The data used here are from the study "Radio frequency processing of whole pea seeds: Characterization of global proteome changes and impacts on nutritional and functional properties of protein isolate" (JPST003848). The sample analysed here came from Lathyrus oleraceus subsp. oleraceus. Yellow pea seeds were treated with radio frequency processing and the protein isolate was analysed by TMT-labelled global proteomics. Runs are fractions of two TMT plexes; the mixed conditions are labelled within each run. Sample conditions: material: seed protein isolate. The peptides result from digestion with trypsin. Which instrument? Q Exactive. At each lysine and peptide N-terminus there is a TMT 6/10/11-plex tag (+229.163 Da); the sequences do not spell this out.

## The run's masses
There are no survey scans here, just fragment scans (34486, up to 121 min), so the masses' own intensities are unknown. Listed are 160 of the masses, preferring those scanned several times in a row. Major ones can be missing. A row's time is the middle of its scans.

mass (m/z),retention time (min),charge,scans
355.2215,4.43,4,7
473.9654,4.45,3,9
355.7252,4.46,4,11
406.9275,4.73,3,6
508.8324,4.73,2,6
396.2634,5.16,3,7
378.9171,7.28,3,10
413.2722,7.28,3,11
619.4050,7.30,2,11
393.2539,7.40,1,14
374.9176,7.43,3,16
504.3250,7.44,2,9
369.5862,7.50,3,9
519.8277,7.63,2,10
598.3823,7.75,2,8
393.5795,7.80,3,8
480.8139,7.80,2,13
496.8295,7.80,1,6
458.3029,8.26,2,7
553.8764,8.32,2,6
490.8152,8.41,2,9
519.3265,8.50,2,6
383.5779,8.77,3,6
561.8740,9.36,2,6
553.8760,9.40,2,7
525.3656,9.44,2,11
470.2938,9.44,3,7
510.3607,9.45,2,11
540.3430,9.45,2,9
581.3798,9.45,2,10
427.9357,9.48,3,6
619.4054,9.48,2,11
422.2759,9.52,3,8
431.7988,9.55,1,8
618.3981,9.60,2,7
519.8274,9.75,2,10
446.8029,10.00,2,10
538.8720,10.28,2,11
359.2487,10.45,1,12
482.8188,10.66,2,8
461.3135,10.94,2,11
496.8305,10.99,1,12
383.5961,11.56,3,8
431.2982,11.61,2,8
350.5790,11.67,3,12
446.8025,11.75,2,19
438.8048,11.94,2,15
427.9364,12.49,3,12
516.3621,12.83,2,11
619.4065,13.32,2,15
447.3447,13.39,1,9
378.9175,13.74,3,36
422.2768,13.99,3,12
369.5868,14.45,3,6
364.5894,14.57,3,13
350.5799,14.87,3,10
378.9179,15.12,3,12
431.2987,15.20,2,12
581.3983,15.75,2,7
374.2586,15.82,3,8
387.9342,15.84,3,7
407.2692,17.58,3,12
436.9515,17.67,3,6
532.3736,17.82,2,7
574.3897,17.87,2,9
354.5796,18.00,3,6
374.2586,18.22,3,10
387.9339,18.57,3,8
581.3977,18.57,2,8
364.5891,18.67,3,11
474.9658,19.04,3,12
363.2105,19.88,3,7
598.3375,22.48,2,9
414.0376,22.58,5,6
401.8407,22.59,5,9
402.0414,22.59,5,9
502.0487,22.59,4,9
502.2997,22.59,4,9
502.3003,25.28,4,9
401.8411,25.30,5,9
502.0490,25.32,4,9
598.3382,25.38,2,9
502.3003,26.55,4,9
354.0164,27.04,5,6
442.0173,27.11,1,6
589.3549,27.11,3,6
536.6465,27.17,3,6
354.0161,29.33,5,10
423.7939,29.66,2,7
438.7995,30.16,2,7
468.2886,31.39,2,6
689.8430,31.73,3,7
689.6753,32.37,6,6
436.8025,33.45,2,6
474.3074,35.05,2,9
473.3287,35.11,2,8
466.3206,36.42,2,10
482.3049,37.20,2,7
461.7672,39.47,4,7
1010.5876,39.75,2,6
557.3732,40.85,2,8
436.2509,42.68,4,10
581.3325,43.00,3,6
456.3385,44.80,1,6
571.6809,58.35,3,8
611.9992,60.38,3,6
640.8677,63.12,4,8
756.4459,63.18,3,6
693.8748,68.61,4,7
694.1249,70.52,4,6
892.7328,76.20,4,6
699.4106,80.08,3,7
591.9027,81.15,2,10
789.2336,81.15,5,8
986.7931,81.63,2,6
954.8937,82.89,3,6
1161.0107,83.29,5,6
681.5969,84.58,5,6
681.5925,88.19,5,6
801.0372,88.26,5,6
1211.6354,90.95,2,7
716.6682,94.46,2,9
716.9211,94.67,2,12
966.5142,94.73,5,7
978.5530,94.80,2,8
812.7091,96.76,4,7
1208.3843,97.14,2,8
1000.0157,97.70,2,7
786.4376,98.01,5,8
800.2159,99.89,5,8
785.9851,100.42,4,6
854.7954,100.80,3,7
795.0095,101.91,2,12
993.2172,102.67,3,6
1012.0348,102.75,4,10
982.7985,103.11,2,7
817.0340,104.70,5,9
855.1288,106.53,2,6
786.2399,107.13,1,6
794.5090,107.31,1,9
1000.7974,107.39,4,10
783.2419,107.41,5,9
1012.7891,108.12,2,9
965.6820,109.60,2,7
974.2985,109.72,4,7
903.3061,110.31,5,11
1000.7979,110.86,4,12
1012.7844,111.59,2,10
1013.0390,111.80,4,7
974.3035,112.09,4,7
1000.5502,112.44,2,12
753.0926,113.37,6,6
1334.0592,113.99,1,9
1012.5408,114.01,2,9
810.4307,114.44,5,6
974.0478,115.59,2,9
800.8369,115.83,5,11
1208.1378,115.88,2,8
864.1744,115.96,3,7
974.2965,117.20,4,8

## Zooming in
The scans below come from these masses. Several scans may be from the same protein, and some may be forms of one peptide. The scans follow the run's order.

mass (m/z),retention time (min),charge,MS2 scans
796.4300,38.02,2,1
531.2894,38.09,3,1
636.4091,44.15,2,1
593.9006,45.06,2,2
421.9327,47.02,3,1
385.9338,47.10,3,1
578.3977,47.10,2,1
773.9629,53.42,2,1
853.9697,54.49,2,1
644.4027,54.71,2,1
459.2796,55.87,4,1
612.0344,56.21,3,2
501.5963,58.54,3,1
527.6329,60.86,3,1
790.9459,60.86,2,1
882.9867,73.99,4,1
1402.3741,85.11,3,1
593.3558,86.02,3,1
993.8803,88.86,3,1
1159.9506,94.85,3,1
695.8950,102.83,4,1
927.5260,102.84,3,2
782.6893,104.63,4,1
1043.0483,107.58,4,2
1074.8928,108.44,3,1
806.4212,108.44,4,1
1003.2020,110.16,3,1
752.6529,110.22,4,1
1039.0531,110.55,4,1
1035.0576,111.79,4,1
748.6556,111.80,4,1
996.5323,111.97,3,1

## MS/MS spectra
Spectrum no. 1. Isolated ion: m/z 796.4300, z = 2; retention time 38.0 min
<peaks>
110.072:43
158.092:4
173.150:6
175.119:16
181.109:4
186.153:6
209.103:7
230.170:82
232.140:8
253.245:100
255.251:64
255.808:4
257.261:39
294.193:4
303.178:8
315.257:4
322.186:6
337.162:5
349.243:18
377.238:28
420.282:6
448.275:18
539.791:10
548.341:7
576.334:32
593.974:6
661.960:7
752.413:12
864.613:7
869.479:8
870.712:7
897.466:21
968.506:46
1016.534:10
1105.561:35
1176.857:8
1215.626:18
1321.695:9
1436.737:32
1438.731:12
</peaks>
Fragment matches: 175.119 y1, 232.140 y2, 303.178 y3, 752.413 y8, 1016.534 y10, 1215.626 y12, 377.238 b1, 448.275 b2, 576.334 b3, 897.466 b6, 968.506 b7, 1105.561 b8, 158.092 y1-17, 349.243 a1, 420.282 a2, 548.341 a3, 181.109 int. AH-28, 209.103 int. AH, 322.186 int. HAI, 337.162 int. GAHA, 110.072 H immonium, 230.170 tag ion
Best hit: FAQYTGAHAIAGR
Certainty: very high
Competing matches: none in contention

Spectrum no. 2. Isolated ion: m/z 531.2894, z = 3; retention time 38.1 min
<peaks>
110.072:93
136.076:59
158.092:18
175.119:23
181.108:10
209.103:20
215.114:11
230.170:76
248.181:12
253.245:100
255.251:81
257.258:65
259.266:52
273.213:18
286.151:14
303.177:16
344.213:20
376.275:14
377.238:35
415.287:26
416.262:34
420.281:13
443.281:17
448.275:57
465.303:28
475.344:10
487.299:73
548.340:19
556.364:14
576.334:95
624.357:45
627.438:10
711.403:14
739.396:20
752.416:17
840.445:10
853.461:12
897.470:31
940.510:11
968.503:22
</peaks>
The same neutral mass as scan 1, in a different charge state and at about the same time. Recurring here: scan 1's b1, b2, b3, b6, b7, y1, y3 and y8.
Fragment matches: 175.119 y1, 303.177 y3, 416.262 y4, 487.299 y5, 624.357 y6, 752.416 y8, 853.461 y9, 377.238 b1, 448.275 b2, 576.334 b3, 739.396 b4, 840.445 b5, 897.470 b6, 968.503 b7, 158.092 y1-17, 215.114 y2-17, 286.151 y3-17, 420.281 a2, 548.340 a3, 711.403 a4, 940.510 a7, 181.108 int. AH-28, 209.103 int. AH, 110.072 H immonium, 136.076 Y immonium, 230.170 tag ion
Best hit: FAQYTGAHAIAGR
Certainty: very high
Competing matches: none in contention

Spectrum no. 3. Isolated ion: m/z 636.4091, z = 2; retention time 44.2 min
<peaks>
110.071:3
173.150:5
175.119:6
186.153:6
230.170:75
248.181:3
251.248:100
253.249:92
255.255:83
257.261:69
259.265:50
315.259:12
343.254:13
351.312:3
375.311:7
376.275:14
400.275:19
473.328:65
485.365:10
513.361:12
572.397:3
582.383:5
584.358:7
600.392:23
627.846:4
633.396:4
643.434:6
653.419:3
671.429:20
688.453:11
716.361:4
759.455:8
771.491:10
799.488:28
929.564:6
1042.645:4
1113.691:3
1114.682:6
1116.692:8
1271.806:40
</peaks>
Fragment matches: 376.275 y1, 473.328 y2, 759.455 y5, 929.564 y7, 343.254 b1, 400.275 b2, 513.361 b3, 600.392 b4, 671.429 b5, 799.488 b6, 584.358 y3-17, 582.383 b4-18, 653.419 b5-18, 315.259 a1, 485.365 a3, 572.397 a4, 643.434 a5, 771.491 a6, 1271.806 precursor, 230.170 tag ion
Best hit: LGLSAQPK
Certainty: very high
Competing matches: none in contention

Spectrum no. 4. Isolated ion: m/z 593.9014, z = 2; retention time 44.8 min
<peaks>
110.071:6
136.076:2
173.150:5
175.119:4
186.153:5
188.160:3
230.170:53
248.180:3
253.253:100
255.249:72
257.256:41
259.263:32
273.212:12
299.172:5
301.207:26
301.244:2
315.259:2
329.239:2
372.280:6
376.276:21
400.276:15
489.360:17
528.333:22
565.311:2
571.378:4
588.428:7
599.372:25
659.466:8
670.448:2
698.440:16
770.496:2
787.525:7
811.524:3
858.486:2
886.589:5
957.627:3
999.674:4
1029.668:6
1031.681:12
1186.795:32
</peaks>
Fragment matches: 376.276 y1, 489.360 y2, 588.428 y3, 659.466 y4, 787.525 y5, 886.589 y6, 301.207 b1, 400.276 b2, 528.333 b3, 599.372 b4, 698.440 b5, 811.524 b6, 770.496 y5-17, 273.212 a1, 372.280 a2, 571.378 a4, 670.448 a5, 1186.795 precursor, 299.172 int. VQA, 230.170 tag ion
Best hit: AVQAVLK
Certainty: very high
Competing matches: none in contention

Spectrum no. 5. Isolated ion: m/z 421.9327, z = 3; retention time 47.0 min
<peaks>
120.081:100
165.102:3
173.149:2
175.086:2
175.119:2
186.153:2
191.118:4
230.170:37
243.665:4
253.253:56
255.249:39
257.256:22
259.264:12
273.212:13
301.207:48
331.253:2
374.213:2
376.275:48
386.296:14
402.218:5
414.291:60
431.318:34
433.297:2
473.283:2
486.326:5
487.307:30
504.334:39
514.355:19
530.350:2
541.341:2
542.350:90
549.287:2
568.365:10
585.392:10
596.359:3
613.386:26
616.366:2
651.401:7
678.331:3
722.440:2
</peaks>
Fragment matches: 376.275 y1, 504.334 y2, 651.401 y3, 722.440 y4, 301.207 b1, 414.291 b2, 542.350 b3, 613.386 b4, 486.326 y2-18, 487.307 y2-17, 596.359 b4-17, 273.212 a1, 386.296 a2, 514.355 a3, 585.392 a4, 120.081 F immonium, 230.170 tag ion
Best hit: ALQAFQK
Certainty: very high
Competing matches: none in contention

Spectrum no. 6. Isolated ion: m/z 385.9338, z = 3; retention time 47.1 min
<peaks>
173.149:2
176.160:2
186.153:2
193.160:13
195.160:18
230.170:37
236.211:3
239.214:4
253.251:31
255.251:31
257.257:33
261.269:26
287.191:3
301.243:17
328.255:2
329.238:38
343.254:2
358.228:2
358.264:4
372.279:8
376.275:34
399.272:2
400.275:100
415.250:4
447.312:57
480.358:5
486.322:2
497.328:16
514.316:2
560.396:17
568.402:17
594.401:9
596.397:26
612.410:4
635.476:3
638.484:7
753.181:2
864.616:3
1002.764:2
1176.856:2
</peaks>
Fragment matches: 376.275 y1, 447.312 y2, 560.396 y3, 329.238 b1, 400.275 b2, 497.328 b3, 596.397 b4, 358.264 y1-18, 301.243 a1, 372.279 a2, 568.402 a4, 230.170 tag ion
Best hit: VAPVIAK
Certainty: very high
Competing matches: none in contention

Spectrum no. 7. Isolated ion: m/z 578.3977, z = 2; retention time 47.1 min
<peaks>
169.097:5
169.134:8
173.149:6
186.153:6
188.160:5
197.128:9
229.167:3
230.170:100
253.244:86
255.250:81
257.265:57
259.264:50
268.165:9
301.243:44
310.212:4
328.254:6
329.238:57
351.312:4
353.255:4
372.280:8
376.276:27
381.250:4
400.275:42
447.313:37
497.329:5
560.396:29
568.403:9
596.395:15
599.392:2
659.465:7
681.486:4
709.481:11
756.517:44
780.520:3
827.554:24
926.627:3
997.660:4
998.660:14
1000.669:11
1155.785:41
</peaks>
The same neutral mass as scan 6, in a different charge state and at about the same time. Shared peaks include scan 6's b1, b2, b3, b4, y1, y2 and y3.
Fragment matches: 376.276 y1, 447.313 y2, 560.396 y3, 659.465 y4, 756.517 y5, 827.554 y6, 329.238 b1, 400.275 b2, 497.329 b3, 596.395 b4, 709.481 b5, 780.520 b6, 301.243 a1, 372.280 a2, 568.403 a4, 681.486 a5, 1155.785 precursor, 268.165 int. APV, 310.212 int. PVI, 381.250 int. APVI, 230.170 tag ion
Best hit: VAPVIAK
Certainty: very high
Competing matches: none in contention

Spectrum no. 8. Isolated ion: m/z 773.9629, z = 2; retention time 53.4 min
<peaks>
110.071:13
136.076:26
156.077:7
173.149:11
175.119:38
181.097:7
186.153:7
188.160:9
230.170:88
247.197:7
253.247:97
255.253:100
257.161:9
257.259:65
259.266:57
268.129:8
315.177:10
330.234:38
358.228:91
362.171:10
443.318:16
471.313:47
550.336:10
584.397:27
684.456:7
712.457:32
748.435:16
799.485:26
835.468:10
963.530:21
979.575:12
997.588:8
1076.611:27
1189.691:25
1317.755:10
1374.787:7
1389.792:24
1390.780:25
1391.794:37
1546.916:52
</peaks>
Fragment matches: 175.119 y1, 550.336 y4, 748.435 y6, 835.468 y7, 963.530 y8, 1076.611 y9, 1189.691 y10, 358.228 b1, 471.313 b2, 584.397 b3, 712.457 b4, 799.485 b5, 997.588 b7, 257.161 y2-17, 979.575 b7-18, 330.234 a1, 443.318 a2, 684.456 a4, 1546.916 precursor, 362.171 int. PTY, 136.076 Y immonium, 230.170 tag ion
Best hit: QIIQSPTYIVR
Certainty: very high
Competing matches: none in contention

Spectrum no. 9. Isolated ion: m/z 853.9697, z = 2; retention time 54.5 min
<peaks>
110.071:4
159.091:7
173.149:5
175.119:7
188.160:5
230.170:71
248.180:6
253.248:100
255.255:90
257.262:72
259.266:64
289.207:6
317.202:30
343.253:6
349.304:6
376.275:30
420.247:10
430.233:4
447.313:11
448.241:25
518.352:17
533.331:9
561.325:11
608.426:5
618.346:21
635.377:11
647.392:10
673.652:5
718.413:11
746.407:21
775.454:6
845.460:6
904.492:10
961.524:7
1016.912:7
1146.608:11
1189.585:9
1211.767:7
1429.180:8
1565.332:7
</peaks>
Fragment matches: 376.275 y1, 447.313 y2, 518.352 y3, 647.392 y4, 775.454 y5, 961.524 y6, 1146.608 y8, 317.202 b1, 448.241 b2, 561.325 b3, 618.346 b4, 746.407 b5, 1189.585 b8, 430.233 b2-18, 289.207 a1, 420.247 a2, 533.331 a3, 718.413 a5, 845.460 precursor-17^2, 159.091 W immonium, 230.170 tag ion
Best hit: SMLGQWQEAAK
Certainty: very high
Competing matches: none in contention

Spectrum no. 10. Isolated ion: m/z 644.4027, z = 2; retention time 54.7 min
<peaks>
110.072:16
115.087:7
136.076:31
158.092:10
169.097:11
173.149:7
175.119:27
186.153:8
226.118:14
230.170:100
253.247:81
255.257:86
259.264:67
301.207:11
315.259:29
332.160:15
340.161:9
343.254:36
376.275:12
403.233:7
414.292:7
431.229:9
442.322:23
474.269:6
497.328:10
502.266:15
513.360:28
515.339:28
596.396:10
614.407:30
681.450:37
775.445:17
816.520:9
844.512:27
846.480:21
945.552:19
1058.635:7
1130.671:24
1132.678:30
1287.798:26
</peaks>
Fragment matches: 175.119 y1, 775.445 y7, 846.480 y8, 945.552 y9, 343.254 b1, 442.322 b2, 513.360 b3, 681.450 b5, 844.512 b6, 158.092 y1-17, 315.259 a1, 816.520 a6, 1287.798 precursor, 332.160 int. PAY, 431.229 int. PAYV, 502.266 int. PAYVA, 136.076 Y immonium, 230.170 tag ion
Best hit: LVAPAYVAVR
Certainty: very high
Competing matches: none in contention

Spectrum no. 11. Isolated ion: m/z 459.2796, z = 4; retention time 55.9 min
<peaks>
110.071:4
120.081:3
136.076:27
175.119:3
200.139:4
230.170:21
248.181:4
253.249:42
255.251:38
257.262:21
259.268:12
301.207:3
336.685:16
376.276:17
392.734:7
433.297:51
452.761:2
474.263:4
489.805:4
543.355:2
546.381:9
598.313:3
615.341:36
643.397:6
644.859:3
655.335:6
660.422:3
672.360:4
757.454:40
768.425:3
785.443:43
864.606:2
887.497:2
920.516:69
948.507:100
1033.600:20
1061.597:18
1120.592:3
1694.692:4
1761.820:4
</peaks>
Fragment matches: 376.276 y1, 433.297 y2, 546.381 y3, 660.422 y4, 615.341 b3, 672.360 b4, 336.685 b4^2, 785.443 b5, 948.507 b6, 1061.597 b7, 644.859 b9^2, 643.397 y4-17, 598.313 b3-17, 655.335 b4-17, 768.425 b5-17, 757.454 a5, 920.516 a6, 1033.600 a7, 136.076 Y immonium, 230.170 tag ion
Best hit: RNDGIYIINLGK
Certainty: very high
Competing matches: none in contention

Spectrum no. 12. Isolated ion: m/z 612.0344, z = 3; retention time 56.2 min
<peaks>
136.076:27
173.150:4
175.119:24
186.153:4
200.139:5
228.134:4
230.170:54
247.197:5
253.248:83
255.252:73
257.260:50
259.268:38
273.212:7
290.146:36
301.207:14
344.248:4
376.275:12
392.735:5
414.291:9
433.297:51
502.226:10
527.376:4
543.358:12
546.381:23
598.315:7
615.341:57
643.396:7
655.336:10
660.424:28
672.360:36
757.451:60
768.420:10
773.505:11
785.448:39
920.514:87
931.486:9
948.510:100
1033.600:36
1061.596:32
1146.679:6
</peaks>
Same neutral mass as scan 11, in a different charge state and at about the same time. Shared peaks include that scan's b4, b5, b6, b7, y1, y2, y3 and y4.
Fragment matches: 376.275 y1, 433.297 y2, 546.381 y3, 660.424 y4, 773.505 y5, 615.341 b3, 672.360 b4, 785.448 b5, 948.510 b6, 1061.596 b7, 643.396 y4-17, 598.315 b3-17, 655.336 b4-17, 768.420 b5-17, 931.486 b6-17, 757.451 a5, 920.514 a6, 1033.600 a7, 200.139 int. IN-28, 228.134 int. IN, 136.076 Y immonium, 230.170 tag ion
Best hit: RNDGIYIINLGK
Certainty: very high
Competing matches: none in contention

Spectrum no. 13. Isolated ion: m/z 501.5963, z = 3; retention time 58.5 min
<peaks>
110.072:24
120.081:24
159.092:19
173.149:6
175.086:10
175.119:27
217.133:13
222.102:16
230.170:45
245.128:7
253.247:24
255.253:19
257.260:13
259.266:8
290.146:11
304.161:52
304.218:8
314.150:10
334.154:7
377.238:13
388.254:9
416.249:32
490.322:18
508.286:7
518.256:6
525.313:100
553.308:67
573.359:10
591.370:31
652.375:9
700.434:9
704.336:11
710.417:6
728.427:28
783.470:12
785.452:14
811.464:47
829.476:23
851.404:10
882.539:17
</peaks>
Fragment matches: 175.119 y1, 304.161 y2, 518.256 y4, 704.336 y5, 851.404 y6, 416.249 b1, 553.308 b2, 652.375 b3, 388.254 a1, 525.313 a2, 334.154 int. FW, 110.072 H immonium, 120.081 F immonium, 159.092 W immonium, 230.170 tag ion
Best hit: WHVFWVDER
Certainty: very high
Competing matches: none in contention

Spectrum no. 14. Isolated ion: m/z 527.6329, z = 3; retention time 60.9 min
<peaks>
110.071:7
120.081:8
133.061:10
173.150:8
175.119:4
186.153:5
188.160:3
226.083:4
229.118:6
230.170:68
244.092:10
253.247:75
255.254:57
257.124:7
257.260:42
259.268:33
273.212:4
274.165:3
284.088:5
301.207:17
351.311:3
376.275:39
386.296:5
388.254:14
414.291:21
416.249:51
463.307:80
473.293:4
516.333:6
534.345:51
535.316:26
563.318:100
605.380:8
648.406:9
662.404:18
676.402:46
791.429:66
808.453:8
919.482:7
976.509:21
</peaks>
Fragment matches: 376.275 y1, 463.307 y2, 534.345 y3, 605.380 y4, 662.404 y5, 416.249 b1, 563.318 b2, 676.402 b3, 791.429 b4, 919.482 b5, 976.509 b6, 516.333 y3-18, 388.254 a1, 648.406 a3, 229.118 int. LD, 244.092 int. DQ, 257.124 int. QGA, 120.081 F immonium, 230.170 tag ion
Best hit: WFLDQGAASK
Certainty: very high
Competing matches: none in contention

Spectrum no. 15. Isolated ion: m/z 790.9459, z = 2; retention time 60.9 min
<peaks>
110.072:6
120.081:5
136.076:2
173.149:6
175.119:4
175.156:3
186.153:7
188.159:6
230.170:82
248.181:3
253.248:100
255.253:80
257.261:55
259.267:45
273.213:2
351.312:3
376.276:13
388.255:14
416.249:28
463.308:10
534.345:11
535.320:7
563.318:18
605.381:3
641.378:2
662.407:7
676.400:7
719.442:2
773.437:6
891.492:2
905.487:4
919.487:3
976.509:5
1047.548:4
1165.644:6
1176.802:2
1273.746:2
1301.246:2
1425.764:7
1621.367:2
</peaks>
The same neutral mass as scan 14, in a different charge state and at about the same time. The peaks in common include scan 14's b3, b5, b6, y1, y2, y3, y4 and y5.
Fragment matches: 376.276 y1, 463.308 y2, 534.345 y3, 605.381 y4, 662.407 y5, 905.487 y7, 1165.644 y9, 416.249 b1, 563.318 b2, 676.400 b3, 919.487 b5, 976.509 b6, 1047.548 b7, 773.437 y6-17, 388.255 a1, 535.320 a2, 891.492 a5, 120.081 F immonium, 230.170 tag ion
Best hit: WFLDQGAASK
Certainty: very high
Competing matches: none in contention

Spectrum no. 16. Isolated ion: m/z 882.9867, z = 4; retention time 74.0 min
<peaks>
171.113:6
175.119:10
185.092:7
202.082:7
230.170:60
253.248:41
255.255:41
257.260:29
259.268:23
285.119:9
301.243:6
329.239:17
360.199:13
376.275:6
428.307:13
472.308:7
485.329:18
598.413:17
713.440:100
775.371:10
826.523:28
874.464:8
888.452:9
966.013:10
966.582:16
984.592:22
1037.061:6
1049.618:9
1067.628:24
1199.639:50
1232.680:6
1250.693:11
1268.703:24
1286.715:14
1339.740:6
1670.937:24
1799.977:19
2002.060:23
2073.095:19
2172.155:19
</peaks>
Fragment matches: 175.119 y1, 360.199 y3, 775.371 y7, 888.452 y8, 1199.639 y11, 1670.937 y14, 1799.977 y15, 966.013 y16^2, 2002.060 y17, 2073.095 y18, 1037.061 y18^2, 2172.155 y19, 329.239 b1, 428.307 b2, 485.329 b3, 598.413 b4, 713.440 b5, 826.523 b6, 984.592 b8, 1286.715 b11, 966.582 b8-18, 1067.628 b9-18, 1268.703 b11-18, 1339.740 b12-18, 301.243 a1, 171.113 int. GI, 202.082 int. NS, 472.308 int. GGK, 230.170 tag ion
Best hit: VVGIDLGTTNSAVAAMEGGKPTIITNAEGQR
Certainty: very high
Competing matches: none in contention

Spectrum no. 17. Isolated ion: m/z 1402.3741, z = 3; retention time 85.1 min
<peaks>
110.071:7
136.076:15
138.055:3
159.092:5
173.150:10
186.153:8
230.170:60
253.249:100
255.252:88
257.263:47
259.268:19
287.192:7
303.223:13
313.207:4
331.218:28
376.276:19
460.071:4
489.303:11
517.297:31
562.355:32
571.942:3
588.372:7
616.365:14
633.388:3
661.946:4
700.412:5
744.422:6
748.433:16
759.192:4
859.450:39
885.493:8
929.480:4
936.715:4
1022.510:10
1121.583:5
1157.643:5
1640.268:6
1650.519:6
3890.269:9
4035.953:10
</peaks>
Fragment matches: 376.276 y1, 562.355 y2, 748.433 y3, 885.493 y4, 331.218 b1, 517.297 b2, 616.365 b3, 744.422 b4, 859.450 b5, 1022.510 b6, 1121.583 b7, 303.223 a1, 489.303 a2, 588.372 a3, 110.071 H immonium, 136.076 Y immonium, 159.092 W immonium, 230.170 tag ion
Best hit: TWVQDYVSLYYATDNDIKNDSELQHWWK
Certainty: high
Competing matches: none in contention

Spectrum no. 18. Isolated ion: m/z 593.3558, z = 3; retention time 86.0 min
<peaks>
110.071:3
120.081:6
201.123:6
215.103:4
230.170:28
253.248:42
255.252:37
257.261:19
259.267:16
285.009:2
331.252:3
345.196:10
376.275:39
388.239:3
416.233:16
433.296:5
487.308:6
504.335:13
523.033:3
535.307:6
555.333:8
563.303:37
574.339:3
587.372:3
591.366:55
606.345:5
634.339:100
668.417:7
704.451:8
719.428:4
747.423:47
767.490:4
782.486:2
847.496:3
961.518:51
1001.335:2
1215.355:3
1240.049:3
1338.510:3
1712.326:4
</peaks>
Fragment matches: 376.275 y1, 504.335 y2, 591.366 y3, 704.451 y4, 345.196 b1, 416.233 b2, 563.303 b3, 634.339 b4, 747.423 b5, 961.518 b7, 487.308 y2-17, 574.339 y3-17, 388.239 a2, 535.307 a3, 606.345 a4, 719.428 a5, 201.123 int. IS, 215.103 int. VD, 120.081 F immonium, 230.170 tag ion
Best hit: DAFAIVDLISQK
Certainty: very high
Competing matches: none in contention

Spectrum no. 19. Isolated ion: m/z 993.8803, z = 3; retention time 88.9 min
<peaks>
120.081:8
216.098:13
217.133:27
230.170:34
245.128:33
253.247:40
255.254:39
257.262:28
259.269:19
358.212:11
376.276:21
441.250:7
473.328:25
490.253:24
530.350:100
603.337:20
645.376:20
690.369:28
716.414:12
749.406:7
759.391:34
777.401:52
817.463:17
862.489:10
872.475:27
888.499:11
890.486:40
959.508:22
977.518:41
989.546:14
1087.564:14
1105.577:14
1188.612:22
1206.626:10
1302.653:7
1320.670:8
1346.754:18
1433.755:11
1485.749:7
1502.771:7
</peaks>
Fragment matches: 376.276 y1, 473.328 y2, 530.350 y3, 645.376 y4, 716.414 y5, 817.463 y6, 888.499 y7, 989.546 y8, 1346.754 y11, 490.253 b2, 603.337 b3, 690.369 b4, 777.401 b5, 890.486 b6, 977.518 b7, 1105.577 b8, 1206.626 b9, 1320.670 b10, 1433.755 b11, 759.391 b5-18, 872.475 b6-18, 959.508 b7-18, 1087.564 b8-18, 1188.612 b9-18, 1302.653 b10-18, 1502.771 b12-18, 749.406 a5, 862.489 a6, 216.098 int. SQ, 217.133 int. PF-28, 245.128 int. PF, 358.212 int. LPF, 120.081 F immonium, 230.170 tag ion
Best hit: MELSSLSQTNISLPFITATADGPK
Certainty: very high
Competing matches: none in contention

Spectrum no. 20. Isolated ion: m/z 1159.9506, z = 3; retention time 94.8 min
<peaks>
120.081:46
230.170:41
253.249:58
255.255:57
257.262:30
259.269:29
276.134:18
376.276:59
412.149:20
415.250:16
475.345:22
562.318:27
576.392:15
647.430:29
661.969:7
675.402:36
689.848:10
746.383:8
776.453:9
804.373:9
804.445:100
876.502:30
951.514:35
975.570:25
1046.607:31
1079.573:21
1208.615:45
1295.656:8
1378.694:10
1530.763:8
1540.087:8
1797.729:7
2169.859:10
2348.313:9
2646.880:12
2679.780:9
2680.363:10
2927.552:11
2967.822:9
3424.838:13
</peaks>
Fragment matches: 376.276 y1, 475.345 y2, 576.392 y3, 647.430 y4, 876.502 y6, 975.570 y7, 1046.607 y8, 415.250 b2, 562.318 b3, 675.402 b4, 804.445 b5, 951.514 b6, 1079.573 b7, 1208.615 b8, 1295.656 b9, 1378.694 b10-18, 776.453 a5, 276.134 int. QF, 120.081 F immonium, 230.170 tag ion
Best hit: GQFLEFQESTIGAAFFSQTLAVNDATVK
Certainty: very high
Competing matches: none in contention

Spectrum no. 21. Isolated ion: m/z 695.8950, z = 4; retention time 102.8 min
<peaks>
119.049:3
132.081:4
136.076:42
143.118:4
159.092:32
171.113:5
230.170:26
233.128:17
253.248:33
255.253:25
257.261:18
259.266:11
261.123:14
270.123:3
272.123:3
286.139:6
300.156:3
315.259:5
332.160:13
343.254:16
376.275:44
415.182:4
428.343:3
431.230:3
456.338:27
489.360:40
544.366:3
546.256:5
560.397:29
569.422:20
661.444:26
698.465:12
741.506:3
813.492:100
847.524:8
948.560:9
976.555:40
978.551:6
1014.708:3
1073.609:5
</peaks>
Fragment matches: 376.275 y1, 489.360 y2, 560.397 y3, 661.444 y4, 847.524 y5, 343.254 b1, 456.338 b2, 569.422 b3, 698.465 b4, 813.492 b5, 976.555 b6, 1073.609 b7, 315.259 a1, 428.343 a2, 948.560 a6, 143.118 int. AV-28, 171.113 int. AV, 233.128 int. YP-28, 261.123 int. YP, 272.123 int. VDG, 286.139 int. AVD, 300.156 int. GLE, 332.160 int. PYA, 415.182 int. DGLE, 431.230 int. PYAV, 546.256 int. PYAVD, 136.076 Y immonium, 159.092 W immonium, 230.170 tag ion
Best hit: LLIEDYPYAVDGLEIWTAIK
Certainty: very high
Competing matches: none in contention

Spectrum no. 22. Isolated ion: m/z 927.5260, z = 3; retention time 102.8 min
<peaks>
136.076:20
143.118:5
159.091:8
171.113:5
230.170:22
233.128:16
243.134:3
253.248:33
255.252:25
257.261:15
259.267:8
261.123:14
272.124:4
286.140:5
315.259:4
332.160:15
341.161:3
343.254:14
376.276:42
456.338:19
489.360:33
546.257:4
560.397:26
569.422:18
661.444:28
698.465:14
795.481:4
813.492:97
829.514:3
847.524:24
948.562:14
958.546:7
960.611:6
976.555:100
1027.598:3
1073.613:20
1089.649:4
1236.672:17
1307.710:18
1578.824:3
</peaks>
Same neutral mass as scan 21, at another charge and at about the same time. Shared peaks include scan 21's b5, b6, b7, y1, y2, y3, y4 and y5.
Fragment matches: 376.276 y1, 489.360 y2, 560.397 y3, 661.444 y4, 847.524 y5, 960.611 y6, 1089.649 y7, 343.254 b1, 456.338 b2, 569.422 b3, 698.465 b4, 813.492 b5, 976.555 b6, 1073.613 b7, 1236.672 b8, 1307.710 b9, 1578.824 b12, 829.514 y5-18, 795.481 b5-18, 958.546 b6-18, 315.259 a1, 948.562 a6, 143.118 int. AV-28, 171.113 int. AV, 233.128 int. YP-28, 243.134 int. IE, 261.123 int. YP, 272.124 int. VDG, 286.140 int. AVD, 332.160 int. PYA, 546.257 int. PYAVD, 136.076 Y immonium, 159.091 W immonium, 230.170 tag ion
Best hit: LLIEDYPYAVDGLEIWTAIK
Certainty: very high
Competing matches: none in contention

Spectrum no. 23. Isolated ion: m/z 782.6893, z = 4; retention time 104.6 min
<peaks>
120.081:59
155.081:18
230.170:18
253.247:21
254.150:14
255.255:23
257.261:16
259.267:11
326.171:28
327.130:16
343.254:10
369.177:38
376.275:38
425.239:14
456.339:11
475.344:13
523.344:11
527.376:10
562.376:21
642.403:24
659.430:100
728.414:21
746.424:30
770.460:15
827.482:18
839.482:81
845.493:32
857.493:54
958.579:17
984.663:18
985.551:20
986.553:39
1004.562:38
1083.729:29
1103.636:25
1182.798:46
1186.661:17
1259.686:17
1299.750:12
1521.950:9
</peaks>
Fragment matches: 376.275 y1, 475.344 y2, 562.376 y3, 659.430 y4, 985.551 y7, 343.254 b1, 456.339 b2, 527.376 b3, 642.403 b4, 770.460 b5, 857.493 b6, 1004.562 b7, 1103.636 b8, 839.482 b6-18, 986.553 b7-18, 1259.686 b10-18, 155.081 int. PG, 254.150 int. PGV, 327.130 int. DPN, 369.177 int. PGVD, 120.081 F immonium, 230.170 tag ion
Best hit: LLADQSFVSSILASLPGVDPNDPSVK
Certainty: very high
Competing matches: none in contention

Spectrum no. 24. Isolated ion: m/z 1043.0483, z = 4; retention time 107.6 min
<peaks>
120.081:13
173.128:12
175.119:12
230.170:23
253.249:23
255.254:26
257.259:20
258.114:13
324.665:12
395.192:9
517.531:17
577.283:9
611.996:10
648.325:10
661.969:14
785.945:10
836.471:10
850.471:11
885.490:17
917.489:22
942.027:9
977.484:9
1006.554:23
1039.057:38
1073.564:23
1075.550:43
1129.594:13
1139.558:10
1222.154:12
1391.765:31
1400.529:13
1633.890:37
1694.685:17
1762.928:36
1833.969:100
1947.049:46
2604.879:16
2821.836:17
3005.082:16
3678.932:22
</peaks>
Fragment matches: 175.119 y1, 1139.558 y10, 577.283 b3, 648.325 b4, 977.484 b7, 1391.765 b9, 1633.890 b11, 1762.928 b12, 1833.969 b13, 917.489 b13^2, 1947.049 b14, 1075.550 y10-64, 1073.564 b16-17^2, 230.170 tag ion
Best hit: AM(ox)EAISEGKLEEAIESLTEAIILNPTSAIM(ox)YANR
Certainty: high
Competing matches: none in contention

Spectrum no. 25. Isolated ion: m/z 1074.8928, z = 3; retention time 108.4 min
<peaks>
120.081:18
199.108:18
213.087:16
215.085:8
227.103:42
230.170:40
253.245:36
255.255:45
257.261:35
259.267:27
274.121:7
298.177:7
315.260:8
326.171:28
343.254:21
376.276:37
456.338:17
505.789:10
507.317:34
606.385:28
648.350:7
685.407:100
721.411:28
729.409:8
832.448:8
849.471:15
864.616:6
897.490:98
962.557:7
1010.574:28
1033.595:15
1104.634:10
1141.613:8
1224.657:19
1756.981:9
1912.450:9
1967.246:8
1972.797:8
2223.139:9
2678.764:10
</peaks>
Fragment matches: 376.276 y1, 507.317 y2, 606.385 y3, 721.411 y4, 849.471 y5, 962.557 y6, 1033.595 y7, 1104.634 y8, 343.254 b1, 456.338 b2, 685.407 b4, 897.490 b6, 1010.574 b7, 1141.613 b8, 832.448 y5-17, 1224.657 b9-18, 315.260 a1, 199.108 int. PE-28, 213.087 int. DP, 227.103 int. PE, 274.121 int. MAA, 326.171 int. PDL, 120.081 F immonium, 230.170 tag ion
Best hit: ILNDPDLMTAFSDPEVMAALQDVMK
Certainty: very high
Competing matches: none in contention

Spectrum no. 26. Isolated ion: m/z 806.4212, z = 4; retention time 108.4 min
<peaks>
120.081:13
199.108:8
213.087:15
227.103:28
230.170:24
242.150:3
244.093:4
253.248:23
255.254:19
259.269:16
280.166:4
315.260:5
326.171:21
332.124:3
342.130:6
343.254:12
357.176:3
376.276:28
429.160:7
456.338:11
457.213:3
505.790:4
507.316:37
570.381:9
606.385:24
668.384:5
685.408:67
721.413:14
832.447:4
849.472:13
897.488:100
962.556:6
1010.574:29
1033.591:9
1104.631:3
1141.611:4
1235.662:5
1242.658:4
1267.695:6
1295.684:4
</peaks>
The same neutral mass as scan 25, in a different charge state and at about the same time. Recurring here: that scan's y1, y2, y3, y4, y5, y6, y7 and y8.
Fragment matches: 376.276 y1, 507.316 y2, 606.385 y3, 721.413 y4, 849.472 y5, 962.556 y6, 1033.591 y7, 1104.631 y8, 1235.662 y9, 343.254 b1, 456.338 b2, 570.381 b3, 685.408 b4, 897.488 b6, 1010.574 b7, 1141.611 b8, 1242.658 b9, 832.447 y5-17, 668.384 b4-17, 1295.684 b10-18, 315.260 a1, 199.108 int. PE-28, 213.087 int. DP, 227.103 int. PE, 242.150 int. LQ, 244.093 int. QD, 326.171 int. PDL, 342.130 int. DPE, 357.176 int. LQD, 429.160 int. SDPE, 457.213 int. PDLM, 120.081 F immonium, 230.170 tag ion
Best hit: ILNDPDLMTAFSDPEVMAALQDVMK
Certainty: very high
Competing matches: none in contention

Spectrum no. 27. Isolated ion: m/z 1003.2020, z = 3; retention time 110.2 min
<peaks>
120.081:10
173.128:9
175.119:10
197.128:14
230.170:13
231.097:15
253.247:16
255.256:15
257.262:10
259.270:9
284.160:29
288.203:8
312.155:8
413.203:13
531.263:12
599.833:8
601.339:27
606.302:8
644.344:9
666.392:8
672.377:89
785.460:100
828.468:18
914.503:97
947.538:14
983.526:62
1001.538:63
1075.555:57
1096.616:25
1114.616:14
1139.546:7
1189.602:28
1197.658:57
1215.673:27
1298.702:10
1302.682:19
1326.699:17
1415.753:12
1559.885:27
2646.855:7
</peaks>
Against scan 24, the neutral mass is about 1161.58 Da lighter. The peaks in common include scan 24's y1 and y10. Shifted by that mass: that scan's b12 to 601.339 (b3 here), b13 to 672.377 (b4 here), b14 to 785.460 (b5 here).
Fragment matches: 175.119 y1, 1139.546 y10, 601.339 b3, 672.377 b4, 785.460 b5, 914.503 b6, 1001.538 b7, 1114.616 b8, 1215.673 b9, 1415.753 b11, 606.302 y5-64, 1075.555 y10-64, 1189.602 y11-64, 1302.682 y12-64, 983.526 b7-18, 1096.616 b8-18, 1197.658 b9-18, 1326.699 b10-18, 231.097 int. TE, 230.170 tag ion
Best hit: LEEAIESLTEAIILNPTSAIM(ox)YANR
Certainty: high
Competing matches: none in contention

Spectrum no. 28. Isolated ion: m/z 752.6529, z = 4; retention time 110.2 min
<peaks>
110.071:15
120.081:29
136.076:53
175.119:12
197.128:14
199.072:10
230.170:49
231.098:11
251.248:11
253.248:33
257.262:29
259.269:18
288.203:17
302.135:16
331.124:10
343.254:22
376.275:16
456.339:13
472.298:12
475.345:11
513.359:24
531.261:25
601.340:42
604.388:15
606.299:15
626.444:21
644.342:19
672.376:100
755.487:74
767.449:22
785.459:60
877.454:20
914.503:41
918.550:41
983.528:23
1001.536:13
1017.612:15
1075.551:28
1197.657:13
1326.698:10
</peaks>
The same neutral mass as scan 27, in a different charge state and at about the same time. Shared peaks include scan 27's b3, b4, b5, b6, b7 and y1.
Fragment matches: 175.119 y1, 343.254 b1, 472.298 b2, 601.340 b3, 672.376 b4, 785.459 b5, 914.503 b6, 1001.536 b7, 606.299 y5-64, 877.454 y8-64, 1075.551 y10-64, 767.449 b5-18, 983.528 b7-18, 1197.657 b9-18, 1326.698 b10-18, 231.098 int. TE, 302.135 int. TEA, 136.076 Y immonium, 230.170 tag ion
Best hit: LEEAIESLTEAIILNPTSAIM(ox)YANR
Certainty: high
Competing matches: none in contention
Likely co-fragmented peptide: LIGLEYVISENLFLTLPDEEKPLWHSHLYEVK, charge 6, m/z 752.92; its peaks: 376.275 y1, 456.339 b2, 475.345 y2, 513.359 b3, 604.388 y3, 626.444 b4, 755.487 b5, 918.550 b6, 1017.612 b7

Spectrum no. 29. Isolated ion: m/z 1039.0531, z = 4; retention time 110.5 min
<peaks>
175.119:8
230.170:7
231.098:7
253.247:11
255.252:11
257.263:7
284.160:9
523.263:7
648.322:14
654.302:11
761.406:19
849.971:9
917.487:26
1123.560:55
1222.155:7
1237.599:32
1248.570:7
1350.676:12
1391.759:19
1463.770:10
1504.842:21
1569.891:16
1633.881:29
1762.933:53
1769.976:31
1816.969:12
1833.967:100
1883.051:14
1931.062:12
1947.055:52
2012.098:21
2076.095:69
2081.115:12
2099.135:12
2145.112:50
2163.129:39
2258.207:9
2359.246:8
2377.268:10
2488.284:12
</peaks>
Compared with scan 24, the neutral mass is about 15.98 Da lighter. Recurring here: scan 24's b4, b9, b11, b12, b13, b13^2, b14 and y1. Moved by the same mass: that scan's y10 to 1123.560.
Fragment matches: 175.119 y1, 523.263 y4, 654.302 y5, 1123.560 y10, 1237.599 y11, 1350.676 y12, 1463.770 y13, 648.322 b4, 761.406 b5, 1391.759 b9, 1504.842 b10, 1633.881 b11, 1762.933 b12, 1833.967 b13, 917.487 b13^2, 1947.055 b14, 2076.095 b15, 2163.129 b16, 2377.268 b18, 1569.891 b11-64, 1769.976 b13-64, 1883.051 b14-64, 2012.098 b15-64, 2099.135 b16-64, 2145.112 b16-18, 2258.207 b17-18, 2359.246 b18-18, 2488.284 b19-18, 231.098 int. TE, 230.170 tag ion
Best hit: AM(ox)EAISEGKLEEAIESLTEAIILNPTSAIMYANR
Certainty: very high
Competing matches: none in contention

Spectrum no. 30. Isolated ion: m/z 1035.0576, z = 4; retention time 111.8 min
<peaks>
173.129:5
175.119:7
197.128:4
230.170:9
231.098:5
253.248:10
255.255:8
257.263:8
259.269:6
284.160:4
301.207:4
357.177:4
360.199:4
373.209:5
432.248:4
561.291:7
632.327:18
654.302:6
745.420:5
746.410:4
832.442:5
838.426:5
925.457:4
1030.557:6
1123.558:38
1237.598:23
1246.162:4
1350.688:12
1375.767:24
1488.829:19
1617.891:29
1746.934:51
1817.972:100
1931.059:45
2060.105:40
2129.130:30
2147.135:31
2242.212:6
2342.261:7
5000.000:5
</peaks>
Against scan 29, this peptide measures about 15.98 Da lighter. Recurring here: that scan's y1, y5, y10, y11 and y12. Moved by the same mass: that scan's b4 to 632.327, b9 to 1375.767, b11 to 1617.891, b12 to 1746.934, b13 to 1817.972.
Fragment matches: 175.119 y1, 360.199 y3, 654.302 y5, 838.426 y7, 925.457 y8, 1123.558 y10, 1237.598 y11, 1350.688 y12, 301.207 b1, 432.248 b2, 561.291 b3, 632.327 b4, 832.442 b6, 1375.767 b9, 1617.891 b11, 1746.934 b12, 1817.972 b13, 1931.059 b14, 2060.105 b15, 1030.557 b15^2, 2147.135 b16, 2129.130 b16-18, 2242.212 b17-18, 231.098 int. TE, 357.177 int. PTSA, 373.209 int. TSAI, 230.170 tag ion
Best hit: AMEAISEGKLEEAIESLTEAIILNPTSAIMYANR
Certainty: very high
Competing matches: none in contention

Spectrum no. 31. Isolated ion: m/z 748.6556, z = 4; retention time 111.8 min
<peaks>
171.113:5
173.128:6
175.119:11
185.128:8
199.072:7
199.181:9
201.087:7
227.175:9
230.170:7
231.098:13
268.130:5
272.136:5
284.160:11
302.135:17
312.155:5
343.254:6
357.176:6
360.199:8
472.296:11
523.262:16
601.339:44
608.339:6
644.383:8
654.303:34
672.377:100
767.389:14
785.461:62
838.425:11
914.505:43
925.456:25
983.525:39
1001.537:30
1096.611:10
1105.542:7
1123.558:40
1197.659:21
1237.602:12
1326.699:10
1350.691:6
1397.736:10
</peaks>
Against scan 28, this peptide measures about 15.99 Da lighter. Recurring here: that scan's b1, b2, b3, b4, b5, b6, b7 and y1.
Fragment matches: 175.119 y1, 360.199 y3, 523.262 y4, 654.303 y5, 767.389 y6, 838.425 y7, 925.456 y8, 1123.558 y10, 1237.602 y11, 1350.691 y12, 343.254 b1, 472.296 b2, 601.339 b3, 672.377 b4, 785.461 b5, 914.505 b6, 1001.537 b7, 272.136 y2-17, 1105.542 y10-18, 983.525 b7-18, 1096.611 b8-18, 1197.659 b9-18, 1326.699 b10-18, 1397.736 b11-18, 644.383 a4, 185.128 int. AI, 199.181 int. II-28, 201.087 int. EA, 227.175 int. II, 231.098 int. TE, 302.135 int. TEA, 357.176 int. PTSA, 230.170 tag ion
Best hit: LEEAIESLTEAIILNPTSAIMYANR
Certainty: very high
Competing matches: none in contention

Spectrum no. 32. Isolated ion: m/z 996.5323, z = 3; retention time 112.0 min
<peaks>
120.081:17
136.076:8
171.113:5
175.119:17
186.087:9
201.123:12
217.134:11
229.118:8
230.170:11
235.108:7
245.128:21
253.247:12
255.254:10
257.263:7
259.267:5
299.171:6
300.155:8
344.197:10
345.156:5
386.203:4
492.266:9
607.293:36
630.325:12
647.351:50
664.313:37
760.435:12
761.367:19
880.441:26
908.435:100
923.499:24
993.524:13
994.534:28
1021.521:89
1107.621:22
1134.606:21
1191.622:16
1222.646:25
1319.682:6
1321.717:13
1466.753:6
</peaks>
Fragment matches: 175.119 y1, 647.351 y5, 760.435 y6, 923.499 y7, 994.534 y8, 1107.621 y9, 1222.646 y10, 1321.717 y11, 492.266 b2, 607.293 b3, 664.313 b4, 761.367 b5, 908.435 b6, 1021.521 b7, 1134.606 b8, 1191.622 b9, 1319.682 b10, 1466.753 b11, 386.203 y3-17, 630.325 y5-17, 880.441 a6, 993.524 a7, 171.113 int. LG, 186.087 int. GQ, 201.123 int. SL, 217.134 int. PF-28, 229.118 int. DI, 235.108 int. FS, 245.128 int. PF, 299.171 int. LGQ, 300.155 int. DIA, 344.197 int. PFV, 120.081 F immonium, 136.076 Y immonium, 230.170 tag ion
Best hit: FDDGPFLLGQFSLVDIAYIPFVER
Certainty: very high
Competing matches: none in contention

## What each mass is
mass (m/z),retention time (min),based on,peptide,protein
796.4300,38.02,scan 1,FAQYTGAHAIAGR,Small ribosomal subunit protein uS2 (A0A9D4YD50)
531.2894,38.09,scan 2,FAQYTGAHAIAGR,Small ribosomal subunit protein uS2 (A0A9D4YD50)
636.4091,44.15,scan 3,LGLSAQPK,Peptidase A1 domain-containing protein (A0A9D5AGK5)
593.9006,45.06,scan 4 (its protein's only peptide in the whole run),AVQAVLK,Glycerol channel (A0A9D5BNV2) (rests on one peptide)
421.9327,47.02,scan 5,ALQAFQK,LOX1.2
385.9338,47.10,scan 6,VAPVIAK,STI1 domain-containing protein (A0A9D4XES0)
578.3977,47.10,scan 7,VAPVIAK,STI1 domain-containing protein (A0A9D4XES0)
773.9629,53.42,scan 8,QIIQSPTYIVR,Peptidase A1 domain-containing protein (A0A9D5AGK5)
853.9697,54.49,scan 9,SMLGQWQEAAK,STI1 domain-containing protein (A0A9D4XES0)
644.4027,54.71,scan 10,LVAPAYVAVR,Peptidase A1 domain-containing protein (A0A9D5AGK5)
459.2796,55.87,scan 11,RNDGIYIINLGK,Small ribosomal subunit protein uS2 (A0A9D4YD50)
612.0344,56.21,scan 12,RNDGIYIINLGK,Small ribosomal subunit protein uS2 (A0A9D4YD50)
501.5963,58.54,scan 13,WHVFWVDER,Probable 6-phosphogluconolactonase (A0A9D4WRB9)
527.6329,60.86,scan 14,WFLDQGAASK,Probable 6-phosphogluconolactonase (A0A9D4WRB9)
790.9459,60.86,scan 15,WFLDQGAASK,Probable 6-phosphogluconolactonase (A0A9D4WRB9)
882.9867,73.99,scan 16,VVGIDLGTTNSAVAAMEGGKPTIITNAEGQR,HSP70
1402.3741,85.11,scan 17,TWVQDYVSLYYATDNDIKNDSELQHWWK,LOX1.2
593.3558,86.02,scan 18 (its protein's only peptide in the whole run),DAFAIVDLISQK,Golgin candidate 6 (A0A9D5BEQ3) (rests on one peptide)
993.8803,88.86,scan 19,MELSSLSQTNISLPFITATADGPK,HSP70
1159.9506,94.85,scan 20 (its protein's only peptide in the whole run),GQFLEFQESTIGAAFFSQTLAVNDATVK,Ras- protein rhn1 (A0A9D4YDI4) (rests on one peptide)
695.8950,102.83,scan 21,LLIEDYPYAVDGLEIWTAIK,LOX1.2
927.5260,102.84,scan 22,LLIEDYPYAVDGLEIWTAIK,LOX1.2
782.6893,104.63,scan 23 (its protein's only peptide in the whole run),LLADQSFVSSILASLPGVDPNDPSVK,26S proteasome non-ATPase regulatory subunit 4 homolog (A0A9D5AU64) (rests on one peptide)
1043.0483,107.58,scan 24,AM(ox)EAISEGKLEEAIESLTEAIILNPTSAIM(ox)YANR,STI1 domain-containing protein (A0A9D4XES0)
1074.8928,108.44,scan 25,ILNDPDLMTAFSDPEVMAALQDVMK,STI1 domain-containing protein (A0A9D4XES0)
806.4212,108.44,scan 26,ILNDPDLMTAFSDPEVMAALQDVMK,STI1 domain-containing protein (A0A9D4XES0)
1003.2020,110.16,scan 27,LEEAIESLTEAIILNPTSAIM(ox)YANR,STI1 domain-containing protein (A0A9D4XES0)
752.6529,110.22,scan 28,LEEAIESLTEAIILNPTSAIM(ox)YANR,STI1 domain-containing protein (A0A9D4XES0)
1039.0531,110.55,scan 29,AM(ox)EAISEGKLEEAIESLTEAIILNPTSAIMYANR,STI1 domain-containing protein (A0A9D4XES0)
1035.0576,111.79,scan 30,AMEAISEGKLEEAIESLTEAIILNPTSAIMYANR,STI1 domain-containing protein (A0A9D4XES0)
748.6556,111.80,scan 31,LEEAIESLTEAIILNPTSAIMYANR,STI1 domain-containing protein (A0A9D4XES0)
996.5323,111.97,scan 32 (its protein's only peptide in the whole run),FDDGPFLLGQFSLVDIAYIPFVER,glutathione transferase (A0A9D4W5S9) (rests on one peptide)

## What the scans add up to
- Scans 1, 2, 11 and 12: 2 peptides of Small ribosomal subunit protein uS2 (KIW84_023188, A0A9D4YD50). These scans cover residues 47-58 and 95-107 of its 302 residues.
- Scans 3, 8 and 10: 3 peptides of Peptidase A1 domain-containing protein (KIW84_056155, A0A9D5AGK5). These scans cover residues 88-98, 253-260 and 319-328 of its 431 residues.
- Scans 5, 17, 21 and 22: 3 peptides of Seed linoleate 9S-lipoxygenase-2 (LOX1.2, P14856). These scans cover residues 629-676 and 804-810 of its 864 residues.
- Scans 6, 7, 9, 24, 25, 26, 27, 28, 29, 30 and 31: 5 peptides of STI1 domain-containing protein (KIW84_042089, A0A9D4XES0). These scans cover residues 121-154, 193-203, 388-412 and 426-432 of its 441 residues.
- Scans 13, 14 and 15: 2 peptides of Probable 6-phosphogluconolactonase (KIW84_052301, A0A9D4WRB9). These scans cover residues 125-133 and 299-308 of its 309 residues.
- Scans 16 and 19: 2 peptides of Stromal 70 kDa heat shock-related protein, chloroplastic (HSP70, Q02028). These scans cover residues 70-100 and 332-355 of its 706 residues.